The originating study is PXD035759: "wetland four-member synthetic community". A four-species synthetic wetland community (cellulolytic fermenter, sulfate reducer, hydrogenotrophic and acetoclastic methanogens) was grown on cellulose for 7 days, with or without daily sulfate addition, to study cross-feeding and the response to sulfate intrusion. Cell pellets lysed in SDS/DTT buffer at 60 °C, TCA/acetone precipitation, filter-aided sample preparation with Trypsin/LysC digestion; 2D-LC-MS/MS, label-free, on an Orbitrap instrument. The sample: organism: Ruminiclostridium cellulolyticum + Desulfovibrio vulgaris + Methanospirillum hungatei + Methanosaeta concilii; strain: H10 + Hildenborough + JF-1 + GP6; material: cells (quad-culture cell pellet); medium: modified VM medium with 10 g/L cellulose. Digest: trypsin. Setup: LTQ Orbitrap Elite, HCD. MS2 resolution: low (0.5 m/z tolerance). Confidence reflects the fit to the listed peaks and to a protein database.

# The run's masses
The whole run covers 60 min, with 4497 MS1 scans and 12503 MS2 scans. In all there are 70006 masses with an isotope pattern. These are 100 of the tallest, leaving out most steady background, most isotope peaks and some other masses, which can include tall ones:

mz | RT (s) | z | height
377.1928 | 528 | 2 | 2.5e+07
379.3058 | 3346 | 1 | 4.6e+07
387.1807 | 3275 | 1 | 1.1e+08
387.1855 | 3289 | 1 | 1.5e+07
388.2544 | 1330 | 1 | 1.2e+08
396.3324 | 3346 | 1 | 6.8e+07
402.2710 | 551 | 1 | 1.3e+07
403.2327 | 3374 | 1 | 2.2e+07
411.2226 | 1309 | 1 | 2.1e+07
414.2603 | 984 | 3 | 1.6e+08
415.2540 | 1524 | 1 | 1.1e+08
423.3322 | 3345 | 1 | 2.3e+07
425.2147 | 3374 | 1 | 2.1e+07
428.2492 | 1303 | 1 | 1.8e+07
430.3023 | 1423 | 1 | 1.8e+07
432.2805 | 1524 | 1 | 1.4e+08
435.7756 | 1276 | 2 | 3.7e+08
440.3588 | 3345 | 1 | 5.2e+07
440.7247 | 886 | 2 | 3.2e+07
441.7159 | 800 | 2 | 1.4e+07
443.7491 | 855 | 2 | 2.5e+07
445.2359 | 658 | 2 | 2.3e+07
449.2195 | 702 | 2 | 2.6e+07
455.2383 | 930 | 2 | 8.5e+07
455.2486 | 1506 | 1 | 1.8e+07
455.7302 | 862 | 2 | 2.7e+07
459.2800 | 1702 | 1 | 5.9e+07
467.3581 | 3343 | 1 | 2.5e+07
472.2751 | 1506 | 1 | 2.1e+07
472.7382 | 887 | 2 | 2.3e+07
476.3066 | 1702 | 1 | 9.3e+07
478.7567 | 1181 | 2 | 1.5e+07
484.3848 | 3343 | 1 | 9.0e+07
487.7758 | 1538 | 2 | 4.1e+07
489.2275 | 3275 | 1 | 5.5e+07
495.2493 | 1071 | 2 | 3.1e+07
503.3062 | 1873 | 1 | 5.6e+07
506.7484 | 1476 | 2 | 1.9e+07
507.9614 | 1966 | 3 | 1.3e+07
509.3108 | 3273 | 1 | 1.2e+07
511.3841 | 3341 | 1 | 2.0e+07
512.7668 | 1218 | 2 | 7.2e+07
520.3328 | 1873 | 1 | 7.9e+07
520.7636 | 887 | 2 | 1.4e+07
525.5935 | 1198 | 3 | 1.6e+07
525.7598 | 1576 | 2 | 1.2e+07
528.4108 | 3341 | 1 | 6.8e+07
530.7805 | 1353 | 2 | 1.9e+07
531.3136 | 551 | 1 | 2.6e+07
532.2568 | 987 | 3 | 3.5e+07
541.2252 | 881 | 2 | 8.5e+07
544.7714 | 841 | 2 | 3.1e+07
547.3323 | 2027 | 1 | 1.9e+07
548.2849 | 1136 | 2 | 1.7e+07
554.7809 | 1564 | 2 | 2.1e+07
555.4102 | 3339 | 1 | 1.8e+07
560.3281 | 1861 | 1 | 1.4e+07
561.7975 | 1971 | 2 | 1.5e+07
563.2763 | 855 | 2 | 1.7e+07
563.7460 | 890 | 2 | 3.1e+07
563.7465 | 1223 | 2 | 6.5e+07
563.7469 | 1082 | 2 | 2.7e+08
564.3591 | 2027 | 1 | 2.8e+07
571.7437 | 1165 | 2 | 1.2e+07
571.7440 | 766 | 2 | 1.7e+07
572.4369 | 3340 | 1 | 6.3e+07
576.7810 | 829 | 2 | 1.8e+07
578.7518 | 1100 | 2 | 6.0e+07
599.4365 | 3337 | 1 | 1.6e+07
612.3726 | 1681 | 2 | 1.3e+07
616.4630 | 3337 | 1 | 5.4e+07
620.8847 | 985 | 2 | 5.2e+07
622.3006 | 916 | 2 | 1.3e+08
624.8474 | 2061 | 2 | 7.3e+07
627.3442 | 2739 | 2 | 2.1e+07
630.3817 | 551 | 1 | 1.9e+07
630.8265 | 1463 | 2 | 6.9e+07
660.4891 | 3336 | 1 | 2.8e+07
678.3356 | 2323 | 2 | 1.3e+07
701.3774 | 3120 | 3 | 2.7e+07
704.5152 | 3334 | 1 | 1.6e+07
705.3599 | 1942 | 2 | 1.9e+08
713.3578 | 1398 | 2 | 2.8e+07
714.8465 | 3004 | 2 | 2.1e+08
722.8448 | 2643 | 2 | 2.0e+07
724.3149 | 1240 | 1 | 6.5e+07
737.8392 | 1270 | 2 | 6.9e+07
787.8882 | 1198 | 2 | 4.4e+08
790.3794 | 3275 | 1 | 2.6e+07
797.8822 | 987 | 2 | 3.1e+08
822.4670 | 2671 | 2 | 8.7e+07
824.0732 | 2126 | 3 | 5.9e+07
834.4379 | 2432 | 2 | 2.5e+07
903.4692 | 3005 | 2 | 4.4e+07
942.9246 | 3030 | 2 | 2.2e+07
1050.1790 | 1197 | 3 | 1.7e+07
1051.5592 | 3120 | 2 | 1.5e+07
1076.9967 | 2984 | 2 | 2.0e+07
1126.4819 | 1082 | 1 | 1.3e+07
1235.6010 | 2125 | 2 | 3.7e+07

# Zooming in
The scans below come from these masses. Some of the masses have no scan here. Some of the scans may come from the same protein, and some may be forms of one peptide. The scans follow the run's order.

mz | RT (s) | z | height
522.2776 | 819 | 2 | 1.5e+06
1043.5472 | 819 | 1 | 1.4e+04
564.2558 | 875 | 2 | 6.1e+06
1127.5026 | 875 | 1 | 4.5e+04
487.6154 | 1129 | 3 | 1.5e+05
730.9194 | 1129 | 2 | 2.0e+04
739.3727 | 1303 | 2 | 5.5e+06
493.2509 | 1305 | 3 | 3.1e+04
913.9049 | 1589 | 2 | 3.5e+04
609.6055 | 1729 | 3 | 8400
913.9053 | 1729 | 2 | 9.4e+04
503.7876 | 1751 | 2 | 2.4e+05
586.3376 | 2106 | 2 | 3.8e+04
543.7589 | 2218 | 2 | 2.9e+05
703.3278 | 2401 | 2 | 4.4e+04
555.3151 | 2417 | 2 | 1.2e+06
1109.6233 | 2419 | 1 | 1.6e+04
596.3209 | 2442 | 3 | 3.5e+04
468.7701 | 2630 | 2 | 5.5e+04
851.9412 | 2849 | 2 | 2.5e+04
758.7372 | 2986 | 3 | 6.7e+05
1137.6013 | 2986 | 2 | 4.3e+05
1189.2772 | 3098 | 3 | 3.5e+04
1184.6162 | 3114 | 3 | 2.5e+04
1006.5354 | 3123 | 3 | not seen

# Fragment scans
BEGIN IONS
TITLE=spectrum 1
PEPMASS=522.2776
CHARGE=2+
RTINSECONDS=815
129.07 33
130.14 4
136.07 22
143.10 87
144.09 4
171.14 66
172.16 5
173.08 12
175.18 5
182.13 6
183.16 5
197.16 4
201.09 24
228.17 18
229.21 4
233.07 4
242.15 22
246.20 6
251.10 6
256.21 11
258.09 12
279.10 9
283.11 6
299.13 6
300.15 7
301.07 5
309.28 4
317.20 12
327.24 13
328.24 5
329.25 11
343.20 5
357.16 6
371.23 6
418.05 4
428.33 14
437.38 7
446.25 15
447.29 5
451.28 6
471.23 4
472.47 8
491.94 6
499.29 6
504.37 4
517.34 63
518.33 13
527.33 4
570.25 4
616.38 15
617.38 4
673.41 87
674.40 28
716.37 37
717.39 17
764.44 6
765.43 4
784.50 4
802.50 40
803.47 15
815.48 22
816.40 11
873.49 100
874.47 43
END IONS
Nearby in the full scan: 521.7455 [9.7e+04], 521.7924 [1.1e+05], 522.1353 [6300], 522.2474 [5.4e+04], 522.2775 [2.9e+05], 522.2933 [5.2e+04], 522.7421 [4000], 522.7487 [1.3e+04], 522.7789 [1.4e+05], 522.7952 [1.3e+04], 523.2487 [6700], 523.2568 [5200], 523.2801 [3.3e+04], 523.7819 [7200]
Interpretation: AVAEGVAEAAR
Conf.: 99%
Could also be: -
From: Malic protein NAD-binding (Ccel_0138, B8I4H2)
Fragment matches:
175.18: y1
246.20: y2
317.20: y3
446.25: y4
517.34: y5
616.38: y6
673.41: y7
802.50: y8
873.49: y9
437.38: y9++
171.14: b2
242.15: b3
371.23: b4
527.33: b6
228.17: y2-H2O
299.13: y3-H2O
784.50: y8-H2O
143.10: a2
343.20: a4
447.29: y4 iso1
518.33: y5 iso1
617.38: y6 iso1
674.40: y7 iso1
803.47: y8 iso1
874.47: y9 iso1

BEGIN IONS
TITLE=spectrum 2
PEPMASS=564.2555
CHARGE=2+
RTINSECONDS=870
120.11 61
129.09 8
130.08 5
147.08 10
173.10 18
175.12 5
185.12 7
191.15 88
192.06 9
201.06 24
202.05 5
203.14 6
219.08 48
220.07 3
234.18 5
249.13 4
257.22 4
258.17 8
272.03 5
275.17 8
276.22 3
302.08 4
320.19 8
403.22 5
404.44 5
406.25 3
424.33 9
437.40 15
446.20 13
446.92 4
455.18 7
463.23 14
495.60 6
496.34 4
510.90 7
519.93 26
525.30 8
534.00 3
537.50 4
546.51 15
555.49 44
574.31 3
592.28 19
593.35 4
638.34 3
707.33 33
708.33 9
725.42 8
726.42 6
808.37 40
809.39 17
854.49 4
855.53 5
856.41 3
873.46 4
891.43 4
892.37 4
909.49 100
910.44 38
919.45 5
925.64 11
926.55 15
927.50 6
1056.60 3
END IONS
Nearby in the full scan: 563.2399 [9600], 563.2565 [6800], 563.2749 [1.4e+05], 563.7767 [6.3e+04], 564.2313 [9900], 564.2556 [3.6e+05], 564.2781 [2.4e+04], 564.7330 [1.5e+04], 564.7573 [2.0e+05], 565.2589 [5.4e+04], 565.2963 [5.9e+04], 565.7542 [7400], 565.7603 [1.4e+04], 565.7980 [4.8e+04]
Interpretation: AFTTDEGMQK
Conf.: 99%
Could also be: -
From: ATP-dependent 6-phosphofructokinase (pfkA, B8I6U8)
Fragment matches:
147.08: y1
275.17: y2
406.25: y3
463.23: y4
592.28: y5
707.33: y6
808.37: y7
909.49: y8
455.18: y8++
1056.60: y9
219.08: b2
320.19: b3
129.09: y1-H2O
257.22: y2-H2O
258.17: y2-NH3
574.31: y5-H2O
891.43: y8-H2O
892.37: y8-NH3
519.93: y9-H2O++
201.06: b2-H2O
302.08: b3-H2O
403.22: b4-H2O
191.15: a2
446.20: y4-NH3 or y8-H2O++
555.49: parent-H2O++
120.11: imm(F)
593.35: y5 iso1
708.33: y6 iso1
809.39: y7 iso1
910.44: y8 iso1

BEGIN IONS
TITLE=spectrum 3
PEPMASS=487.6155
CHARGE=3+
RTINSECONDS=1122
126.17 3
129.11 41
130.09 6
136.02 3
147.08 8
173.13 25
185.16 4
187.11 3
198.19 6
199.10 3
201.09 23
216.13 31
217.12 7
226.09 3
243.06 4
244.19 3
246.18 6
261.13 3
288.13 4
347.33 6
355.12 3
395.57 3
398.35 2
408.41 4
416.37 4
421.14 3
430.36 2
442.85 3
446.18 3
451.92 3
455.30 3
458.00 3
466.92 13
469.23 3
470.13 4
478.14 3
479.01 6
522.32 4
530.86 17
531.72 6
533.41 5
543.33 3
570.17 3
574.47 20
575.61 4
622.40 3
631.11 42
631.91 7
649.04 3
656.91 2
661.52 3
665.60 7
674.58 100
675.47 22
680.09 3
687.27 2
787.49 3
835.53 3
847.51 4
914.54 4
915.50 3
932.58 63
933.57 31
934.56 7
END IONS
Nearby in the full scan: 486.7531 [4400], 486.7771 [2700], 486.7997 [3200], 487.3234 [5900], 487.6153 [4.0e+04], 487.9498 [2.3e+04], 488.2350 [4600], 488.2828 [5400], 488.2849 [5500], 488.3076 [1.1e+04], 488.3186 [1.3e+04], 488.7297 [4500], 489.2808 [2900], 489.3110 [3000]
Interpretation: ISLSKPSSQSVTVK
Conf.: 99%
Could also be: -
From: Na-Ca exchanger/integrin-beta4 (Ccel_2489, B8I652)
Fragment matches:
147.08: y1
246.18: y2
347.33: y3
446.18: y4
533.41: y5
661.52: y6
835.53: y8
932.58: y9
466.92: y9++
530.86: y10++
574.47: y11++
631.11: y12++
674.58: y13++
201.09: b2
129.11: y1-H2O
173.13: a2
933.57: y9 iso1

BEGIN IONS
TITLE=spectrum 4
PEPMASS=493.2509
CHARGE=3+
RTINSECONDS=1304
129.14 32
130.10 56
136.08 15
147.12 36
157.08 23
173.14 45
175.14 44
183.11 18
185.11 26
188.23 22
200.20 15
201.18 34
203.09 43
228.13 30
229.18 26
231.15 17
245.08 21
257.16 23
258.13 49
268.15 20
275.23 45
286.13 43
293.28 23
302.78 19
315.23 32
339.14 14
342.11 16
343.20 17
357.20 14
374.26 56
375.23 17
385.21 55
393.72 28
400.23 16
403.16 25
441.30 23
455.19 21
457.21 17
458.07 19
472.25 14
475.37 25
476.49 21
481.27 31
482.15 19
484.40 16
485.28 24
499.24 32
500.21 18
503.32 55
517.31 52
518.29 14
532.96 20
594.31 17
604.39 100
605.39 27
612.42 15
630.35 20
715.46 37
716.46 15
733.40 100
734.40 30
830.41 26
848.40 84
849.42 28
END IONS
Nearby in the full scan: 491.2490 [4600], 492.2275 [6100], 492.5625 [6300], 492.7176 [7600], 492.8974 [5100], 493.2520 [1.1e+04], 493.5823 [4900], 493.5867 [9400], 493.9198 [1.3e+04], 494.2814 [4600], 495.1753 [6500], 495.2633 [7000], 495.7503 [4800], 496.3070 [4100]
Interpretation: TTTVNLDETEVQK
Conf.: 99%
Could also be: -
From: Na-Ca exchanger/integrin-beta4 (Ccel_2489, B8I652)
Fragment matches:
147.12: y1
275.23: y2
374.26: y3
503.32: y4
604.39: y5
302.78: y5++
733.40: y6
848.40: y7
481.27: y8++
203.09: b2
403.16: b4
517.31: b5
630.35: b6
129.14: y1-H2O
257.16: y2-H2O
357.20: y3-NH3
485.28: y4-H2O
185.11: b2-H2O
286.13: b3-H2O
385.21: b4-H2O
499.24: b5-H2O
175.14: a2
375.23: y3 iso1
518.29: b5 iso1
605.39: y5 iso1
734.40: y6 iso1
849.42: y7 iso1

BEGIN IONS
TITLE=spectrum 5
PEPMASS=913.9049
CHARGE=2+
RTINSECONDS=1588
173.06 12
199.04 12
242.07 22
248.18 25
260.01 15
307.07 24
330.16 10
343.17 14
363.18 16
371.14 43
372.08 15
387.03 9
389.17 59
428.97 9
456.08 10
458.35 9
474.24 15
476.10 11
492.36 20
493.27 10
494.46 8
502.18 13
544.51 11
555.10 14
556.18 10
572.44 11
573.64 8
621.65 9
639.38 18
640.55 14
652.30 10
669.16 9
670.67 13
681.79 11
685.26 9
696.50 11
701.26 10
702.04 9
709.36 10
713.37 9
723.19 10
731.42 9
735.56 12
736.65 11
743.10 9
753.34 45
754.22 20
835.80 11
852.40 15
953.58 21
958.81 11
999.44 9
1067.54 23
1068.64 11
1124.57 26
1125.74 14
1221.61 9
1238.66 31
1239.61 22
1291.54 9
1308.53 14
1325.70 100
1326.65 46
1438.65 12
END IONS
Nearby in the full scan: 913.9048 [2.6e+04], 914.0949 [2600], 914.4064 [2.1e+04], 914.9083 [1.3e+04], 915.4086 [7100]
Interpretation: DGSEISNGNTVNFEDTK
Conf.: 99%
Could also be: -
From: Na-Ca exchanger/integrin-beta4 (Ccel_2489, B8I652)
Fragment matches:
248.18: y2
363.18: y3
492.36: y4
639.38: y5
753.34: y6
852.40: y7
953.58: y8
1067.54: y9
1124.57: y10
1238.66: y11
1325.70: y12
1438.65: y13
173.06: b2
260.01: b3
389.17: b4
502.18: b5
1221.61: y11-NH3
242.07: b3-H2O
371.14: b4-H2O
685.26: b7-H2O
474.24: a5 or y4-H2O
372.08: b4-H2O iso1
754.22: y6 iso1
1068.64: y9 iso1
1125.74: y10 iso1
1239.61: y11 iso1
1326.65: y12 iso1

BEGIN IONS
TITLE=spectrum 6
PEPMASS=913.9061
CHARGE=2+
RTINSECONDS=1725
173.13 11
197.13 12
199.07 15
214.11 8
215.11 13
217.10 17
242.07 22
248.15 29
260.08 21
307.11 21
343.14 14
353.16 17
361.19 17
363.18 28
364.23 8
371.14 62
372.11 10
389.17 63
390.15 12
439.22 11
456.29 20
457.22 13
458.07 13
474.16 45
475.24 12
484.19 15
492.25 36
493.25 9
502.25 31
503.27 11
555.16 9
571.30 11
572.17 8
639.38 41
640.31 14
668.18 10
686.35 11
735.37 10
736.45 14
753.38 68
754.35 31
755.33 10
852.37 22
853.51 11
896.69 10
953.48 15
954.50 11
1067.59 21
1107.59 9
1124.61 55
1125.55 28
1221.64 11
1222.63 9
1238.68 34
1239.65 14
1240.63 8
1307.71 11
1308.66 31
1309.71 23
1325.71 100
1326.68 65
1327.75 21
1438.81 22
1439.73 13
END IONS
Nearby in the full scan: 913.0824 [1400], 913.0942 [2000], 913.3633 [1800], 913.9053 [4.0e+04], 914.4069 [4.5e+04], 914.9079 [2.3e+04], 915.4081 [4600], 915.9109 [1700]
Same precursor as scan 5, but 2 min later. Recurring here: that scan's y6, y7, y8, y9, y10, y11, y12 and y13.
Interpretation: DGSEISNGNTVNFEDTK
Conf.: 99%
Could also be: -
From: Na-Ca exchanger/integrin-beta4 (Ccel_2489, B8I652)
Fragment matches:
248.15: y2
363.18: y3
492.25: y4
639.38: y5
753.38: y6
852.37: y7
953.48: y8
1067.59: y9
1124.61: y10
1238.68: y11
1325.71: y12
1438.81: y13
173.13: b2
260.08: b3
389.17: b4
502.25: b5
735.37: y6-H2O
736.45: y6-NH3
242.07: b3-H2O
371.14: b4-H2O
484.19: b5-H2O
571.30: b6-H2O
686.35: b7-NH3
361.19: a4
474.16: a5 or y4-H2O
364.23: y3 iso1
372.11: b4-H2O iso1
390.15: b4 iso1
493.25: y4 iso1
503.27: b5 iso1
640.31: y5 iso1
754.35: y6 iso1
853.51: y7 iso1
954.50: y8 iso1
1125.55: y10 iso1
1239.65: y11 iso1
1326.68: y12 iso1
1439.73: y13 iso1

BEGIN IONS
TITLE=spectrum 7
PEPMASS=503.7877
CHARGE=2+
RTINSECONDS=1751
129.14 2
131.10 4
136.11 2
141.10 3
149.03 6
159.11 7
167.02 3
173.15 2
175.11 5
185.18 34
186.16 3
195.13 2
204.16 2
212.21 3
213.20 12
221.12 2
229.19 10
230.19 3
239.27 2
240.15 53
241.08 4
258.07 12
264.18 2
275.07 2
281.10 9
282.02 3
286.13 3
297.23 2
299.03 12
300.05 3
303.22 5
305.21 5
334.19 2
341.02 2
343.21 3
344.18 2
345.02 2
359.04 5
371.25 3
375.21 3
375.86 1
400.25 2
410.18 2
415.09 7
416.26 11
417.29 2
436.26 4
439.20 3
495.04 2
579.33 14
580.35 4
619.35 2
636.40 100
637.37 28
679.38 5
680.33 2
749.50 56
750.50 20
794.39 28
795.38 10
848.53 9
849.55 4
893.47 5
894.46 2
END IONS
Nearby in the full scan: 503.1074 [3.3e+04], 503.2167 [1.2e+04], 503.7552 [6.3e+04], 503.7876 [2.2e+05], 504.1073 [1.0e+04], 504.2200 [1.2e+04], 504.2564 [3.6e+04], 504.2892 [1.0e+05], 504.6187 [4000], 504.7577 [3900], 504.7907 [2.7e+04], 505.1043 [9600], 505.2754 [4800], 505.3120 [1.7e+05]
Interpretation: GTVLGYIQR
Conf.: 99%
Could also be: -
From: ATP-dependent 6-phosphofructokinase (pfkA, B8I6U8)
Fragment matches:
175.11: y1
303.22: y2
416.26: y3
579.33: y4
636.40: y5
749.50: y6
375.21: y6++
848.53: y7
159.11: b2
258.07: b3
371.25: b4
286.13: y2-NH3
619.35: y5-NH3
141.10: b2-H2O
240.15: b3-H2O
131.10: a2
343.21: a4
136.11: imm(Y)
417.29: y3 iso1
580.35: y4 iso1
637.37: y5 iso1
750.50: y6 iso1
849.55: y7 iso1

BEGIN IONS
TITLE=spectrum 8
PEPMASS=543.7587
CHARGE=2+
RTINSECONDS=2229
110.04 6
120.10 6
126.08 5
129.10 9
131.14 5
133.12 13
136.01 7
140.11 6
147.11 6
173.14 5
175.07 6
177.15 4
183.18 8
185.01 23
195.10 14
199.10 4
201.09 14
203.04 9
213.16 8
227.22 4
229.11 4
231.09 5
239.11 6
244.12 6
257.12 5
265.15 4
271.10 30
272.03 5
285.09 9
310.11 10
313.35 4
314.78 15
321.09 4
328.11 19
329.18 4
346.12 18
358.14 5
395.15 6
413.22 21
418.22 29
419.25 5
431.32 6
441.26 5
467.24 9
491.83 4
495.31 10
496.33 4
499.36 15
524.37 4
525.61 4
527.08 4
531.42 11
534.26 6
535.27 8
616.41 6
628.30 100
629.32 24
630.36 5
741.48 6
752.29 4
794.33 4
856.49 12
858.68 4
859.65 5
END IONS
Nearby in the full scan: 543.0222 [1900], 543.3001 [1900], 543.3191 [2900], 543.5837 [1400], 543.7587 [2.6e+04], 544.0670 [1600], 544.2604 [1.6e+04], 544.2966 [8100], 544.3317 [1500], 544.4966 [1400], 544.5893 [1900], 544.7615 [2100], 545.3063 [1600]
Interpretation: ETDIPIFHD
Conf.: 99%
Could also be: -
From: Malic protein NAD-binding (Ccel_0138, B8I4H2)
Fragment matches:
271.10: y2
418.22: y3
531.42: y4
628.30: y5
314.78: y5++
741.48: y6
856.49: y7
231.09: b2
346.12: b3
213.16: b2-H2O
328.11: b3-H2O
441.26: b4-H2O
203.04: a2
110.04: imm(H)
120.10: imm(F)
419.25: y3 iso1
629.32: y5 iso1

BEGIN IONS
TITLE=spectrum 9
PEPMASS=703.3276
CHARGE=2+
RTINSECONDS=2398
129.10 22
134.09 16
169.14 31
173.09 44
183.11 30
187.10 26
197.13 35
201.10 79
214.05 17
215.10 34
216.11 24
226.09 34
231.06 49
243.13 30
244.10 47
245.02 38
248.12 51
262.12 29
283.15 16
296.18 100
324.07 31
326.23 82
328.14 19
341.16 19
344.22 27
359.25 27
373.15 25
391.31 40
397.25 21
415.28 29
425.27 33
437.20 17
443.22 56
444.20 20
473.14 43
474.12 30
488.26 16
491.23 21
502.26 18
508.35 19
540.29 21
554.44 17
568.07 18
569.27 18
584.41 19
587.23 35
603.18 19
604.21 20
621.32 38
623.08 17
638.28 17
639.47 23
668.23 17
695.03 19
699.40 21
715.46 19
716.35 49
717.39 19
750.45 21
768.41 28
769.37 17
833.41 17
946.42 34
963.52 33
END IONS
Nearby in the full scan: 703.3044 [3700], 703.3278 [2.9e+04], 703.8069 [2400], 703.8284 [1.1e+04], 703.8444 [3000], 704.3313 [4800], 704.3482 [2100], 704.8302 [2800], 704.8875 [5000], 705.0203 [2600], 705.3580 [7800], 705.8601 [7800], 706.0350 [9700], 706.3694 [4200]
Interpretation: VTIEPVEFNEND
Conf.: 99%
Could also be: -
From: Na-Ca exchanger/integrin-beta4 (Ccel_2489, B8I652)
Fragment matches:
134.09: y1
248.12: y2
491.23: y4
638.28: y5
963.52: y8
201.10: b2
443.22: b4
540.29: b5
639.47: b6
768.41: b7
183.11: b2-H2O
296.18: b3-H2O
425.27: b4-H2O
750.45: b7-H2O
173.09: a2
415.28: a4
444.20: b4 iso1
769.37: b7 iso1

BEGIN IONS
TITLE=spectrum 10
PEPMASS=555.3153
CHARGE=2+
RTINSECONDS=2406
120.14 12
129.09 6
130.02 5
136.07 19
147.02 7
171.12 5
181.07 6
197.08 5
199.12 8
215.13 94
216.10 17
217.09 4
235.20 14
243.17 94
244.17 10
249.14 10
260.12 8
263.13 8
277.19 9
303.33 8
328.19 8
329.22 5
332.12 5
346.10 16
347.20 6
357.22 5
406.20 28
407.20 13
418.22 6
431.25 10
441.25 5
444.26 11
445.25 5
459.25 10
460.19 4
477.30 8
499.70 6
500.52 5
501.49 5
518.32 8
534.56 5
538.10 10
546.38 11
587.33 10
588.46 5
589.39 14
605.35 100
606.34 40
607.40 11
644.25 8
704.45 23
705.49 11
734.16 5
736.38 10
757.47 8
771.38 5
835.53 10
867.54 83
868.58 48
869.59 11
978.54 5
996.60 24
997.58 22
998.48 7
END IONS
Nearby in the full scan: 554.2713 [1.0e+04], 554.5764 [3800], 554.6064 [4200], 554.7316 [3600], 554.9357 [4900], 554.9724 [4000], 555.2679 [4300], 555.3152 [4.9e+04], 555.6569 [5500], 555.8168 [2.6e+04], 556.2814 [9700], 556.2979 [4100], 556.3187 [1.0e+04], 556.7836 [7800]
Interpretation: IEYVPTFIK
Conf.: 99%
Could also be: -
From: Orotidine 5'-phosphate decarboxylase (pyrF, B8I771)
Fragment matches:
147.02: y1
260.12: y2
605.35: y5
303.33: y5++
704.45: y6
867.54: y7
996.60: y8
243.17: b2
406.20: b3
129.09: y1-H2O
587.33: y5-H2O
978.54: y8-H2O
215.13: a2
477.30: a4
546.38: parent-H2O++
120.14: imm(F)
136.07: imm(Y)
606.34: y5 iso1
705.49: y6 iso1
868.58: y7 iso1

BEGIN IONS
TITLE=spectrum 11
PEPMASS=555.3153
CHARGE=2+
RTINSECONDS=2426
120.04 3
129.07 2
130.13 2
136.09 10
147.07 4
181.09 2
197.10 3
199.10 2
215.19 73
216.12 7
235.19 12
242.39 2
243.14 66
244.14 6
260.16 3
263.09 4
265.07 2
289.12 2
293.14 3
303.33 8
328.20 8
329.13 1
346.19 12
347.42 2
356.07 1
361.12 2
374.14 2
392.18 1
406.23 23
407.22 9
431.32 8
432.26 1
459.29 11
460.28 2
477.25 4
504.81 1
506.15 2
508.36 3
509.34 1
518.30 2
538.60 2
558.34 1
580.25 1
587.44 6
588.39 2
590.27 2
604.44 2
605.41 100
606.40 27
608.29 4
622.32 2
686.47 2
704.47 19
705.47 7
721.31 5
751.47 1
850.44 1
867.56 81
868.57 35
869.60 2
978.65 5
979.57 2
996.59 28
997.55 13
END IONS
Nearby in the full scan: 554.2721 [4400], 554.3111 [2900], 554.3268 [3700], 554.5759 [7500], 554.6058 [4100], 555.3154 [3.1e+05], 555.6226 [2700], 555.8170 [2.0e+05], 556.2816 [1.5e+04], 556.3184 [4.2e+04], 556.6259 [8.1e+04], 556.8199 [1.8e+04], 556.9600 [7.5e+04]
Same precursor as scan 10 and at about the same time. Shared peaks include that scan's b3, y1, y2, y5, y5++, y6, y7 and y8.
Interpretation: IEYVPTFIK
Conf.: 99%
Could also be: -
From: Orotidine 5'-phosphate decarboxylase (pyrF, B8I771)
Fragment matches:
147.07: y1
260.16: y2
508.36: y4
605.41: y5
303.33: y5++
704.47: y6
867.56: y7
996.59: y8
243.14: b2
406.23: b3
129.07: y1-H2O
587.44: y5-H2O
686.47: y6-H2O
978.65: y8-H2O
215.19: a2
477.25: a4
120.04: imm(F)
136.09: imm(Y)
509.34: y4 iso1
606.40: y5 iso1
705.47: y6 iso1
868.57: y7 iso1
997.55: y8 iso1

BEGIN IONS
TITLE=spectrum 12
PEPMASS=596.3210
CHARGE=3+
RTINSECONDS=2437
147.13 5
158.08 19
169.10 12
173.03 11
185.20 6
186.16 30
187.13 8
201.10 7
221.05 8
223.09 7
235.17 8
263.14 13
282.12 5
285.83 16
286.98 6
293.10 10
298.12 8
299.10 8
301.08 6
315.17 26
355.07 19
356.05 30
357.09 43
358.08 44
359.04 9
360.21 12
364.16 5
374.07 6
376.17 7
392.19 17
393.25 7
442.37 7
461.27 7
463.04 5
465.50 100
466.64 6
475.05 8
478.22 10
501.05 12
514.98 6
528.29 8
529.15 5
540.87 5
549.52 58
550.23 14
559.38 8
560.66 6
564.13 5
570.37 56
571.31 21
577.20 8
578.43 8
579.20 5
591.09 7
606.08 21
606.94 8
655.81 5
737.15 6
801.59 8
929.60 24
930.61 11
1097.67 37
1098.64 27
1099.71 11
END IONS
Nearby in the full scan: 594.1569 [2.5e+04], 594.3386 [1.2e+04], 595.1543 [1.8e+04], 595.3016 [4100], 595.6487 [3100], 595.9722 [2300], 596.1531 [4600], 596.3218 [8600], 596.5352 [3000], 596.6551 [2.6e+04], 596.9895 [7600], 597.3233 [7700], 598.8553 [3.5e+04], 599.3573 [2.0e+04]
Interpretation: NAEYVIPAPFDPRVAK
Conf.: 99%
Could also be: -
From: Malic protein NAD-binding (Ccel_0138, B8I4H2)
Fragment matches:
147.13: y1
570.37: y5
285.83: y5++
929.60: y8
465.50: y8++
501.05: y9++
1097.67: y10
549.52: y10++
606.08: y11++
737.15: y13++
801.59: y14++
186.16: b2
315.17: b3
478.22: b4
577.20: b5
169.10: b2-NH3
298.12: b3-NH3
461.27: b4-NH3
559.38: b5-H2O
158.08: a2 or b3++
571.31: y5 iso1
930.61: y8 iso1
1098.64: y10 iso1

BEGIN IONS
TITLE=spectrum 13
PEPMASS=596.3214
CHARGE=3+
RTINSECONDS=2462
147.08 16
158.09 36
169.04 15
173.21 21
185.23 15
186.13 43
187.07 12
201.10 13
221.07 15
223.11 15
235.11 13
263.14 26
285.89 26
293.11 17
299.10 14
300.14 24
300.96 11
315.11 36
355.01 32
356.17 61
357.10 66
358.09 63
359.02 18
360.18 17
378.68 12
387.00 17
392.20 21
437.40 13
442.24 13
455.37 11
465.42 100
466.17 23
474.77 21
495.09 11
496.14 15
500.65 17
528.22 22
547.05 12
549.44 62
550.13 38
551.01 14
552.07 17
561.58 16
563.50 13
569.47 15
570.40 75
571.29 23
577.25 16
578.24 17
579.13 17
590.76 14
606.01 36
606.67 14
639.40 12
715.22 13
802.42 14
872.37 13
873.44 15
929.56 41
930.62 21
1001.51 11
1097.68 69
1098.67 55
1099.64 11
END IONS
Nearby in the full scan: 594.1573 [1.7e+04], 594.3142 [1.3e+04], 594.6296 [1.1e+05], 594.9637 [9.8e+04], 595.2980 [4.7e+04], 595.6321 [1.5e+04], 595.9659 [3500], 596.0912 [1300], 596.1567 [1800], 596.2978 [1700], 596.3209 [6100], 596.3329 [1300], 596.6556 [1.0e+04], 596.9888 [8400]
Same precursor as scan 12 and at about the same time. Shared peaks include scan 12's y1, y5, y5++, y8, y8++, y10, y10++ and y11++.
Interpretation: NAEYVIPAPFDPRVAK
Conf.: 99%
Could also be: -
From: Malic protein NAD-binding (Ccel_0138, B8I4H2)
Fragment matches:
147.08: y1
570.40: y5
285.89: y5++
929.56: y8
465.42: y8++
1097.68: y10
549.44: y10++
606.01: y11++
186.13: b2
315.11: b3
577.25: b5
552.07: b10++
455.37: y4-H2O
158.09: a2
571.29: y5 iso1
930.62: y8 iso1
1098.67: y10 iso1

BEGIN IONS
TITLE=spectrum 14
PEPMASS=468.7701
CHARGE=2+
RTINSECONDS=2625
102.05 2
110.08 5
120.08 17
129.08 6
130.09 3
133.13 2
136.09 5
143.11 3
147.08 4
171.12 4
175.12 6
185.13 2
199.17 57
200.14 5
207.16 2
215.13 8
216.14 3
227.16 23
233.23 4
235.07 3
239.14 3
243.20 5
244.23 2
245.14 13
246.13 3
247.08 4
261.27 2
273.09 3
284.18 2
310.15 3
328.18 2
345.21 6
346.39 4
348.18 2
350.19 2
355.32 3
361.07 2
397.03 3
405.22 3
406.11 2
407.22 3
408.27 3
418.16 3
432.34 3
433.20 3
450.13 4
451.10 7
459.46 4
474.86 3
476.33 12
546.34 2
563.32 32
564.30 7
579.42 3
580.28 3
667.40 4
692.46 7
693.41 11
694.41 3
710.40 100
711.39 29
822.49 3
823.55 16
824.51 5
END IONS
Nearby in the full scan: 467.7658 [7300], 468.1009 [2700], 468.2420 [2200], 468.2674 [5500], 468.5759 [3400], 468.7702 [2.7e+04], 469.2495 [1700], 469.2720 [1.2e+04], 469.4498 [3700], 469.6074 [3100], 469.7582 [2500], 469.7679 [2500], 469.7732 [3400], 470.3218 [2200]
Interpretation: LLFSMGLR
Conf.: 98%
Could also be: -
From: Malic protein NAD-binding (Ccel_0138, B8I4H2)
Fragment matches:
175.12: y1
345.21: y3
476.33: y4
563.32: y5
710.40: y6
823.55: y7
227.16: b2
328.18: y3-NH3
692.46: y6-H2O
693.41: y6-NH3
199.17: a2
120.08: imm(F)
694.41: y6-NH3 iso1
711.39: y6 iso1
824.51: y7 iso1

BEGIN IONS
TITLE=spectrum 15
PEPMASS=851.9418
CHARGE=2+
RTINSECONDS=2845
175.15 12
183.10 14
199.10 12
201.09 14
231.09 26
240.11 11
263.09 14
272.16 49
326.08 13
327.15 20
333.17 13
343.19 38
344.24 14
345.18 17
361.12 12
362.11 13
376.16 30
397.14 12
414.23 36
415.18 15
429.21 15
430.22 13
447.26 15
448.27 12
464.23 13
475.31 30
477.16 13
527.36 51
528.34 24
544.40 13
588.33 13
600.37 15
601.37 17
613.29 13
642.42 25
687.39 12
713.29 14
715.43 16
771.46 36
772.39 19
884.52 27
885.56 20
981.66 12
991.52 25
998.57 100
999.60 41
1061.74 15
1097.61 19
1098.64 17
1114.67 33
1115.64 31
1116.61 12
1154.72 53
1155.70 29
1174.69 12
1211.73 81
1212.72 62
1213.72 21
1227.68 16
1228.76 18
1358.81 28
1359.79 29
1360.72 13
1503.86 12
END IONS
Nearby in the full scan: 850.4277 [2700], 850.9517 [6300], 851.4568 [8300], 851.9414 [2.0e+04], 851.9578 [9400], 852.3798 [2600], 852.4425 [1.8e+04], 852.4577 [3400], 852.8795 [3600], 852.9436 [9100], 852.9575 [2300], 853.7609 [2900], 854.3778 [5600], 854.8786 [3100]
Interpretation: LSGSFGGVNLEDIAAPR
Conf.: 99%
Could also be: -
From: Malic protein NAD-binding (Ccel_0138, B8I4H2)
Fragment matches:
175.15: y1
272.16: y2
343.19: y3
414.23: y4
527.36: y5
642.42: y6
771.46: y7
884.52: y8
998.57: y9
1097.61: y10
1154.72: y11
1211.73: y12
1358.81: y13
201.09: b2
345.18: b4
1360.72: b14
183.10: b2-H2O
240.11: b3-H2O
327.15: b4-H2O
588.33: b7-H2O
687.39: b8-H2O
464.23: a5
528.34: y5 iso1
772.39: y7 iso1
885.56: y8 iso1
999.60: y9 iso1
1155.70: y11 iso1
1212.72: y12 iso1
1359.79: y13 iso1

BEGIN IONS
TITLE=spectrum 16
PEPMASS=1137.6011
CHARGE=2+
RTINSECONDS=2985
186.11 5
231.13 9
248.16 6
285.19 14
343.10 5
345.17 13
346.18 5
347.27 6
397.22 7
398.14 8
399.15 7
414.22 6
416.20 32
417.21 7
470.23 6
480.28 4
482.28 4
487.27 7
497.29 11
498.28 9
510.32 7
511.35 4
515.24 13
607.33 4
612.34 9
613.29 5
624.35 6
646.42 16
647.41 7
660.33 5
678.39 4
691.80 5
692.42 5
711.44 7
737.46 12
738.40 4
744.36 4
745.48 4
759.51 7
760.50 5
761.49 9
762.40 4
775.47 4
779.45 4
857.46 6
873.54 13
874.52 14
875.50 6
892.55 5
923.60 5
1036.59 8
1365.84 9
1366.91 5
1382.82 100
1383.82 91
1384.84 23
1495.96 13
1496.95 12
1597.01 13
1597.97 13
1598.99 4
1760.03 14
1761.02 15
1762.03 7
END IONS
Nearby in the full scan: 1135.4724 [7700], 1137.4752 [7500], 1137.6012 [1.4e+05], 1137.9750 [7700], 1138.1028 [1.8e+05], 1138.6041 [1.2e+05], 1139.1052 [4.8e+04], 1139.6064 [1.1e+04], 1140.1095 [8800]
Interpretation: TENAVYTLPANNINIGEIVTK
Conf.: 99%
Could also be: -
From: Na-Ca exchanger/integrin-beta4 (Ccel_2489, B8I652)
Fragment matches:
248.16: y2
347.27: y3
646.42: y6
759.51: y7
873.54: y8
1382.82: y13
1495.96: y14
1597.01: y15
1760.03: y16
231.13: b2
345.17: b3
416.20: b4
515.24: b5
678.39: b6
779.45: b7
892.55: b8
1365.84: y13-NH3
398.14: b4-H2O
497.29: b5-H2O
660.33: b6-H2O
761.49: b7-H2O
874.52: b8-H2O
487.27: a5
417.21: b4 iso1
647.41: y6 iso1
1366.91: y13-NH3 iso1
1383.82: y13 iso1
1496.95: y14 iso1
1597.97: y15 iso1
1761.02: y16 iso1

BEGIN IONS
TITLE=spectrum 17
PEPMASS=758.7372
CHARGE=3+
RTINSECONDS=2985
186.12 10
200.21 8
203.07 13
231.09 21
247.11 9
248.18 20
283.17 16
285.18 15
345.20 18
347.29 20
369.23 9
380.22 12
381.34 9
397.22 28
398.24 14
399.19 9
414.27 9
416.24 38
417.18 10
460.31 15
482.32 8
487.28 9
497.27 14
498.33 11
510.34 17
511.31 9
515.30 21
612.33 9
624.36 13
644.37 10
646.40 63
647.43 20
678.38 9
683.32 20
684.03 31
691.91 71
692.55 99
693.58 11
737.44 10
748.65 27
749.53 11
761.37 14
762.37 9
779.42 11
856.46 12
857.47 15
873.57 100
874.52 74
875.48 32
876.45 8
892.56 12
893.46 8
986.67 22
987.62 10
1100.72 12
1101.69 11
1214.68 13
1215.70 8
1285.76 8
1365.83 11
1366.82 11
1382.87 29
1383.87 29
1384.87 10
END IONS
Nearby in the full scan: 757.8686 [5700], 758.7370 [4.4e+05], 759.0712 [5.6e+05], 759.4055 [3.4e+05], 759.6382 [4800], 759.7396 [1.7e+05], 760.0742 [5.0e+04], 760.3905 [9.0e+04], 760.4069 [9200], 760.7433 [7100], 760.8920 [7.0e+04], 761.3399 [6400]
Same neutral mass as scan 16, in a different charge state and at about the same time. The peaks in common include scan 16's b6, b7, b8, y2, y3, y6, y8 and y13.
Interpretation: TENAVYTLPANNINIGEIVTK
Conf.: 99%
Could also be: -
From: Na-Ca exchanger/integrin-beta4 (Ccel_2489, B8I652)
Fragment matches:
248.18: y2
347.29: y3
460.31: y4
646.40: y6
873.57: y8
986.67: y9
1100.72: y10
1214.68: y11
1285.76: y12
1382.87: y13
691.91: y13++
748.65: y14++
345.20: b3
416.24: b4
515.30: b5
678.38: b6
779.42: b7
892.56: b8
1365.83: y13-NH3
497.27: b5-H2O
761.37: b7-H2O
203.07: a2
487.28: a5
417.18: b4 iso1
647.43: y6 iso1
893.46: b8 iso1
987.62: y9 iso1
1215.70: y11 iso1
1366.82: y13-NH3 iso1
1383.87: y13 iso1

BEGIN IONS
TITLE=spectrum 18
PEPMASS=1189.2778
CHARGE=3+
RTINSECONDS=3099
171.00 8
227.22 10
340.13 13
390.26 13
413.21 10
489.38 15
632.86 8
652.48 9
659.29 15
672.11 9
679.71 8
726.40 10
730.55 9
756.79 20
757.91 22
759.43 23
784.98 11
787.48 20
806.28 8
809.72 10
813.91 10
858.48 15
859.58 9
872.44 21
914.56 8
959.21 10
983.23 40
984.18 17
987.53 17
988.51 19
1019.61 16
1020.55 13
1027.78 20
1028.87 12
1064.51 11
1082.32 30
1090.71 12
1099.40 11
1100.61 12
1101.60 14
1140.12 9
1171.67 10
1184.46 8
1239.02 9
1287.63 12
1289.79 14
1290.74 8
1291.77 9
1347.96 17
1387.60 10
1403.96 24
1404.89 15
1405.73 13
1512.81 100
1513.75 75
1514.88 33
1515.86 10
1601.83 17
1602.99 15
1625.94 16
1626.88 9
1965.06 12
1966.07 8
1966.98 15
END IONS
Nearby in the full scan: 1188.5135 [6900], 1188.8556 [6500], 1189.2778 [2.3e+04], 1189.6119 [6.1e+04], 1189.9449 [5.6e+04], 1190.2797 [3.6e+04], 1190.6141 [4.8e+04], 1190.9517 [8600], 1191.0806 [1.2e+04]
Interpretation: SM[+15.9949]AKDPIIFAQANPTPEILPEDALEAGAAVVGTGR
Conf.: 99%
Could also be: -
From: Malic protein NAD-binding (Ccel_0138, B8I4H2)
Fragment matches:
390.26: y4
489.38: y5
659.29: y7
730.55: y8
787.48: y9
858.48: y10
987.53: y11
1100.61: y12
1171.67: y13
1512.81: y16
1625.94: y17
813.91: y17++
1965.06: y20
983.23: y20++
1082.32: y22++
1239.02: y25++
1347.96: y27++
759.43: b7
872.44: b8
1019.61: b9
1090.71: b10
1289.79: b12
1601.83: b15
914.56: b17++
1027.78: b19++
859.58: y10 iso1
1020.55: b9 iso1
1290.74: b12 iso1
1513.75: y16 iso1
1602.99: b15 iso1
1626.88: y17 iso1
1966.07: y20 iso1

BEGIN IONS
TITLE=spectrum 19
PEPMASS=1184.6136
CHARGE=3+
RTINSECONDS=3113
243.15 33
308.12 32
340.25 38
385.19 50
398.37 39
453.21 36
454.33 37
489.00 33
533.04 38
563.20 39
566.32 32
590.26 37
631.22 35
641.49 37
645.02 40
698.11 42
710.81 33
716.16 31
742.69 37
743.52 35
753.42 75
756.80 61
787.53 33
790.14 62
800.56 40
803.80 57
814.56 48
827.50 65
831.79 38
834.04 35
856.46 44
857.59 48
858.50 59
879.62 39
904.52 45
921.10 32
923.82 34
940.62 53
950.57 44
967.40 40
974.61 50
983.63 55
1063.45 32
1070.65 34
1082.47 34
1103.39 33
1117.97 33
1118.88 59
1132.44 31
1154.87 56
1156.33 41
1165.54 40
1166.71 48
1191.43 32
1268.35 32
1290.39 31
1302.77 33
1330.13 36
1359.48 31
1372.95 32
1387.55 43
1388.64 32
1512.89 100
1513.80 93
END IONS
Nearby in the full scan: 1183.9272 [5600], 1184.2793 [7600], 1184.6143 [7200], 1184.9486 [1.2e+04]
Interpretation: SMAKDPIIFAQANPTPEILPEDALEAGAAVVGTGR as its M+2 isotope
Conf.: 85%
Could also be: something unlisted, 15%
From: Malic protein NAD-binding (Ccel_0138, B8I4H2)
Fragment matches:
787.53: y9
858.50: y10
1512.89: y16
1082.47: y22++
856.46: b8
1513.80: y16 iso1

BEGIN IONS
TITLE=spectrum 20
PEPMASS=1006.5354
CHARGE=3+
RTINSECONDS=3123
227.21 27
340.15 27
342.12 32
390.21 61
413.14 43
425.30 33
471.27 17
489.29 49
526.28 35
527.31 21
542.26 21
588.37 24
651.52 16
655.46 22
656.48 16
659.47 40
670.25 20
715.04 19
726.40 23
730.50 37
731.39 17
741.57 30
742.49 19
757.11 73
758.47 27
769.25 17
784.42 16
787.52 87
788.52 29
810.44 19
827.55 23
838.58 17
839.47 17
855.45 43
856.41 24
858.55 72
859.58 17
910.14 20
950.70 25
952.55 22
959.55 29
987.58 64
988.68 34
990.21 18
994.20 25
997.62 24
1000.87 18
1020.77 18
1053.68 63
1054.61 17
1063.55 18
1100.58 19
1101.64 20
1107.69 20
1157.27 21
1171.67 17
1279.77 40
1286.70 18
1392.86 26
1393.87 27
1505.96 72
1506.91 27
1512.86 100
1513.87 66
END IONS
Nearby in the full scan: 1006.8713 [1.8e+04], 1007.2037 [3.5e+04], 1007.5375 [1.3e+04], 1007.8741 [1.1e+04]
Against scan 18, this peptide measures about 548.23 Da lighter. Recurring here: scan 18's y7, y8, y9, y10, y11, y12, y13 and y16. Moved by the same mass: that scan's b10 to 542.26 (b5 here), b12 to 741.57 (b7 here), b15 to 1053.68 (b10 here).
Interpretation: PIIFAQANPTPEILPEDALEAGAAVVGTGR
Conf.: 99%
Could also be: -
From: Malic protein NAD-binding (Ccel_0138, B8I4H2)
Fragment matches:
390.21: y4
489.29: y5
588.37: y6
659.47: y7
730.50: y8
787.52: y9
858.55: y10
987.58: y11
1100.58: y12
1171.67: y13
1286.70: y14
1512.86: y16
757.11: y16++
542.26: b5
741.57: b7
855.45: b8
952.55: b9
1053.68: b10
1279.77: b12
1392.86: b13
1505.96: b14
959.55: b18++
1393.87: b28++
838.58: b8-NH3
950.70: b18-H2O++
827.55: a8
471.27: b4 or y5-H2O
1000.87: parent-H2O+++
731.39: y8 iso1
742.49: b7 iso1
788.52: y9 iso1
856.41: b8 iso1
859.58: y10 iso1
988.68: y11 iso1
1054.61: b10 iso1
1506.91: b14 iso1
1513.87: y16 iso1

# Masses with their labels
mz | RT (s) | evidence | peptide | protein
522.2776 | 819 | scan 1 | AVAEGVAEAAR | Malic protein NAD-binding (B8I4H2)
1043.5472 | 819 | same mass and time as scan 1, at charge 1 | AVAEGVAEAAR | Malic protein NAD-binding (B8I4H2)
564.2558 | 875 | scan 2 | AFTTDEGMQK | pfkA
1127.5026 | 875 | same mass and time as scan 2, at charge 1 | AFTTDEGMQK | pfkA
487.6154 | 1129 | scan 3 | ISLSKPSSQSVTVK | Na-Ca exchanger/integrin-beta4 (B8I652)
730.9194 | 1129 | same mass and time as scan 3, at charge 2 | ISLSKPSSQSVTVK | Na-Ca exchanger/integrin-beta4 (B8I652)
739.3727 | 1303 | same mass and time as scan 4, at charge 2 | TTTVNLDETEVQK | Na-Ca exchanger/integrin-beta4 (B8I652)
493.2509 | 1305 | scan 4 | TTTVNLDETEVQK | Na-Ca exchanger/integrin-beta4 (B8I652)
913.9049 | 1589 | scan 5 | DGSEISNGNTVNFEDTK | Na-Ca exchanger/integrin-beta4 (B8I652)
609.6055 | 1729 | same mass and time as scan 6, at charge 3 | DGSEISNGNTVNFEDTK | Na-Ca exchanger/integrin-beta4 (B8I652)
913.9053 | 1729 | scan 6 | DGSEISNGNTVNFEDTK | Na-Ca exchanger/integrin-beta4 (B8I652)
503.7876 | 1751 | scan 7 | GTVLGYIQR | pfkA
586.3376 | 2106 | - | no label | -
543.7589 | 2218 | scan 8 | ETDIPIFHD | Malic protein NAD-binding (B8I4H2)
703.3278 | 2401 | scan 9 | VTIEPVEFNEND | Na-Ca exchanger/integrin-beta4 (B8I652)
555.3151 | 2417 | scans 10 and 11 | IEYVPTFIK | pyrF
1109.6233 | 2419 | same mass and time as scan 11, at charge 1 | IEYVPTFIK | pyrF
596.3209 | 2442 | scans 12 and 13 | NAEYVIPAPFDPRVAK | Malic protein NAD-binding (B8I4H2)
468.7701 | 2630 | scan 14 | LLFSMGLR | Malic protein NAD-binding (B8I4H2)
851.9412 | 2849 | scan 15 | LSGSFGGVNLEDIAAPR | Malic protein NAD-binding (B8I4H2)
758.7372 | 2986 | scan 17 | TENAVYTLPANNINIGEIVTK | Na-Ca exchanger/integrin-beta4 (B8I652)
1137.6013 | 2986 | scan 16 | TENAVYTLPANNINIGEIVTK | Na-Ca exchanger/integrin-beta4 (B8I652)
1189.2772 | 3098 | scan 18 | SM[+15.9949]AKDPIIFAQANPTPEILPEDALEAGAAVVGTGR | Malic protein NAD-binding (B8I4H2)
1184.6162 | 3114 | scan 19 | SMAKDPIIFAQANPTPEILPEDALEAGAAVVGTGR as its M+2 isotope | Malic protein NAD-binding (B8I4H2)
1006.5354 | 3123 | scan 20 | PIIFAQANPTPEILPEDALEAGAAVVGTGR | Malic protein NAD-binding (B8I4H2)

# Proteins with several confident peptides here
- Scans 1, 8, 12, 13, 14, 15, 18, 19 and 20: 7 peptides of Malic protein NAD-binding (Ccel_0138, B8I4H2). These scans cover residues 124-140, 151-159, 203-210, 274-308 and 358-384 of its 391 residues.
- Scans 2 and 7: 2 peptides of ATP-dependent 6-phosphofructokinase (pfkA, B8I6U8). These scans cover residues 78-87 and 252-260 of its 327 residues.
- Scans 3, 4, 5, 6, 9, 16 and 17: 5 peptides of Na-Ca exchanger/integrin-beta4 (Ccel_2489, B8I652). These scans cover residues 550-561, 794-807, 1120-1136, 1270-1282 and 1332-1352 of its 1661 residues.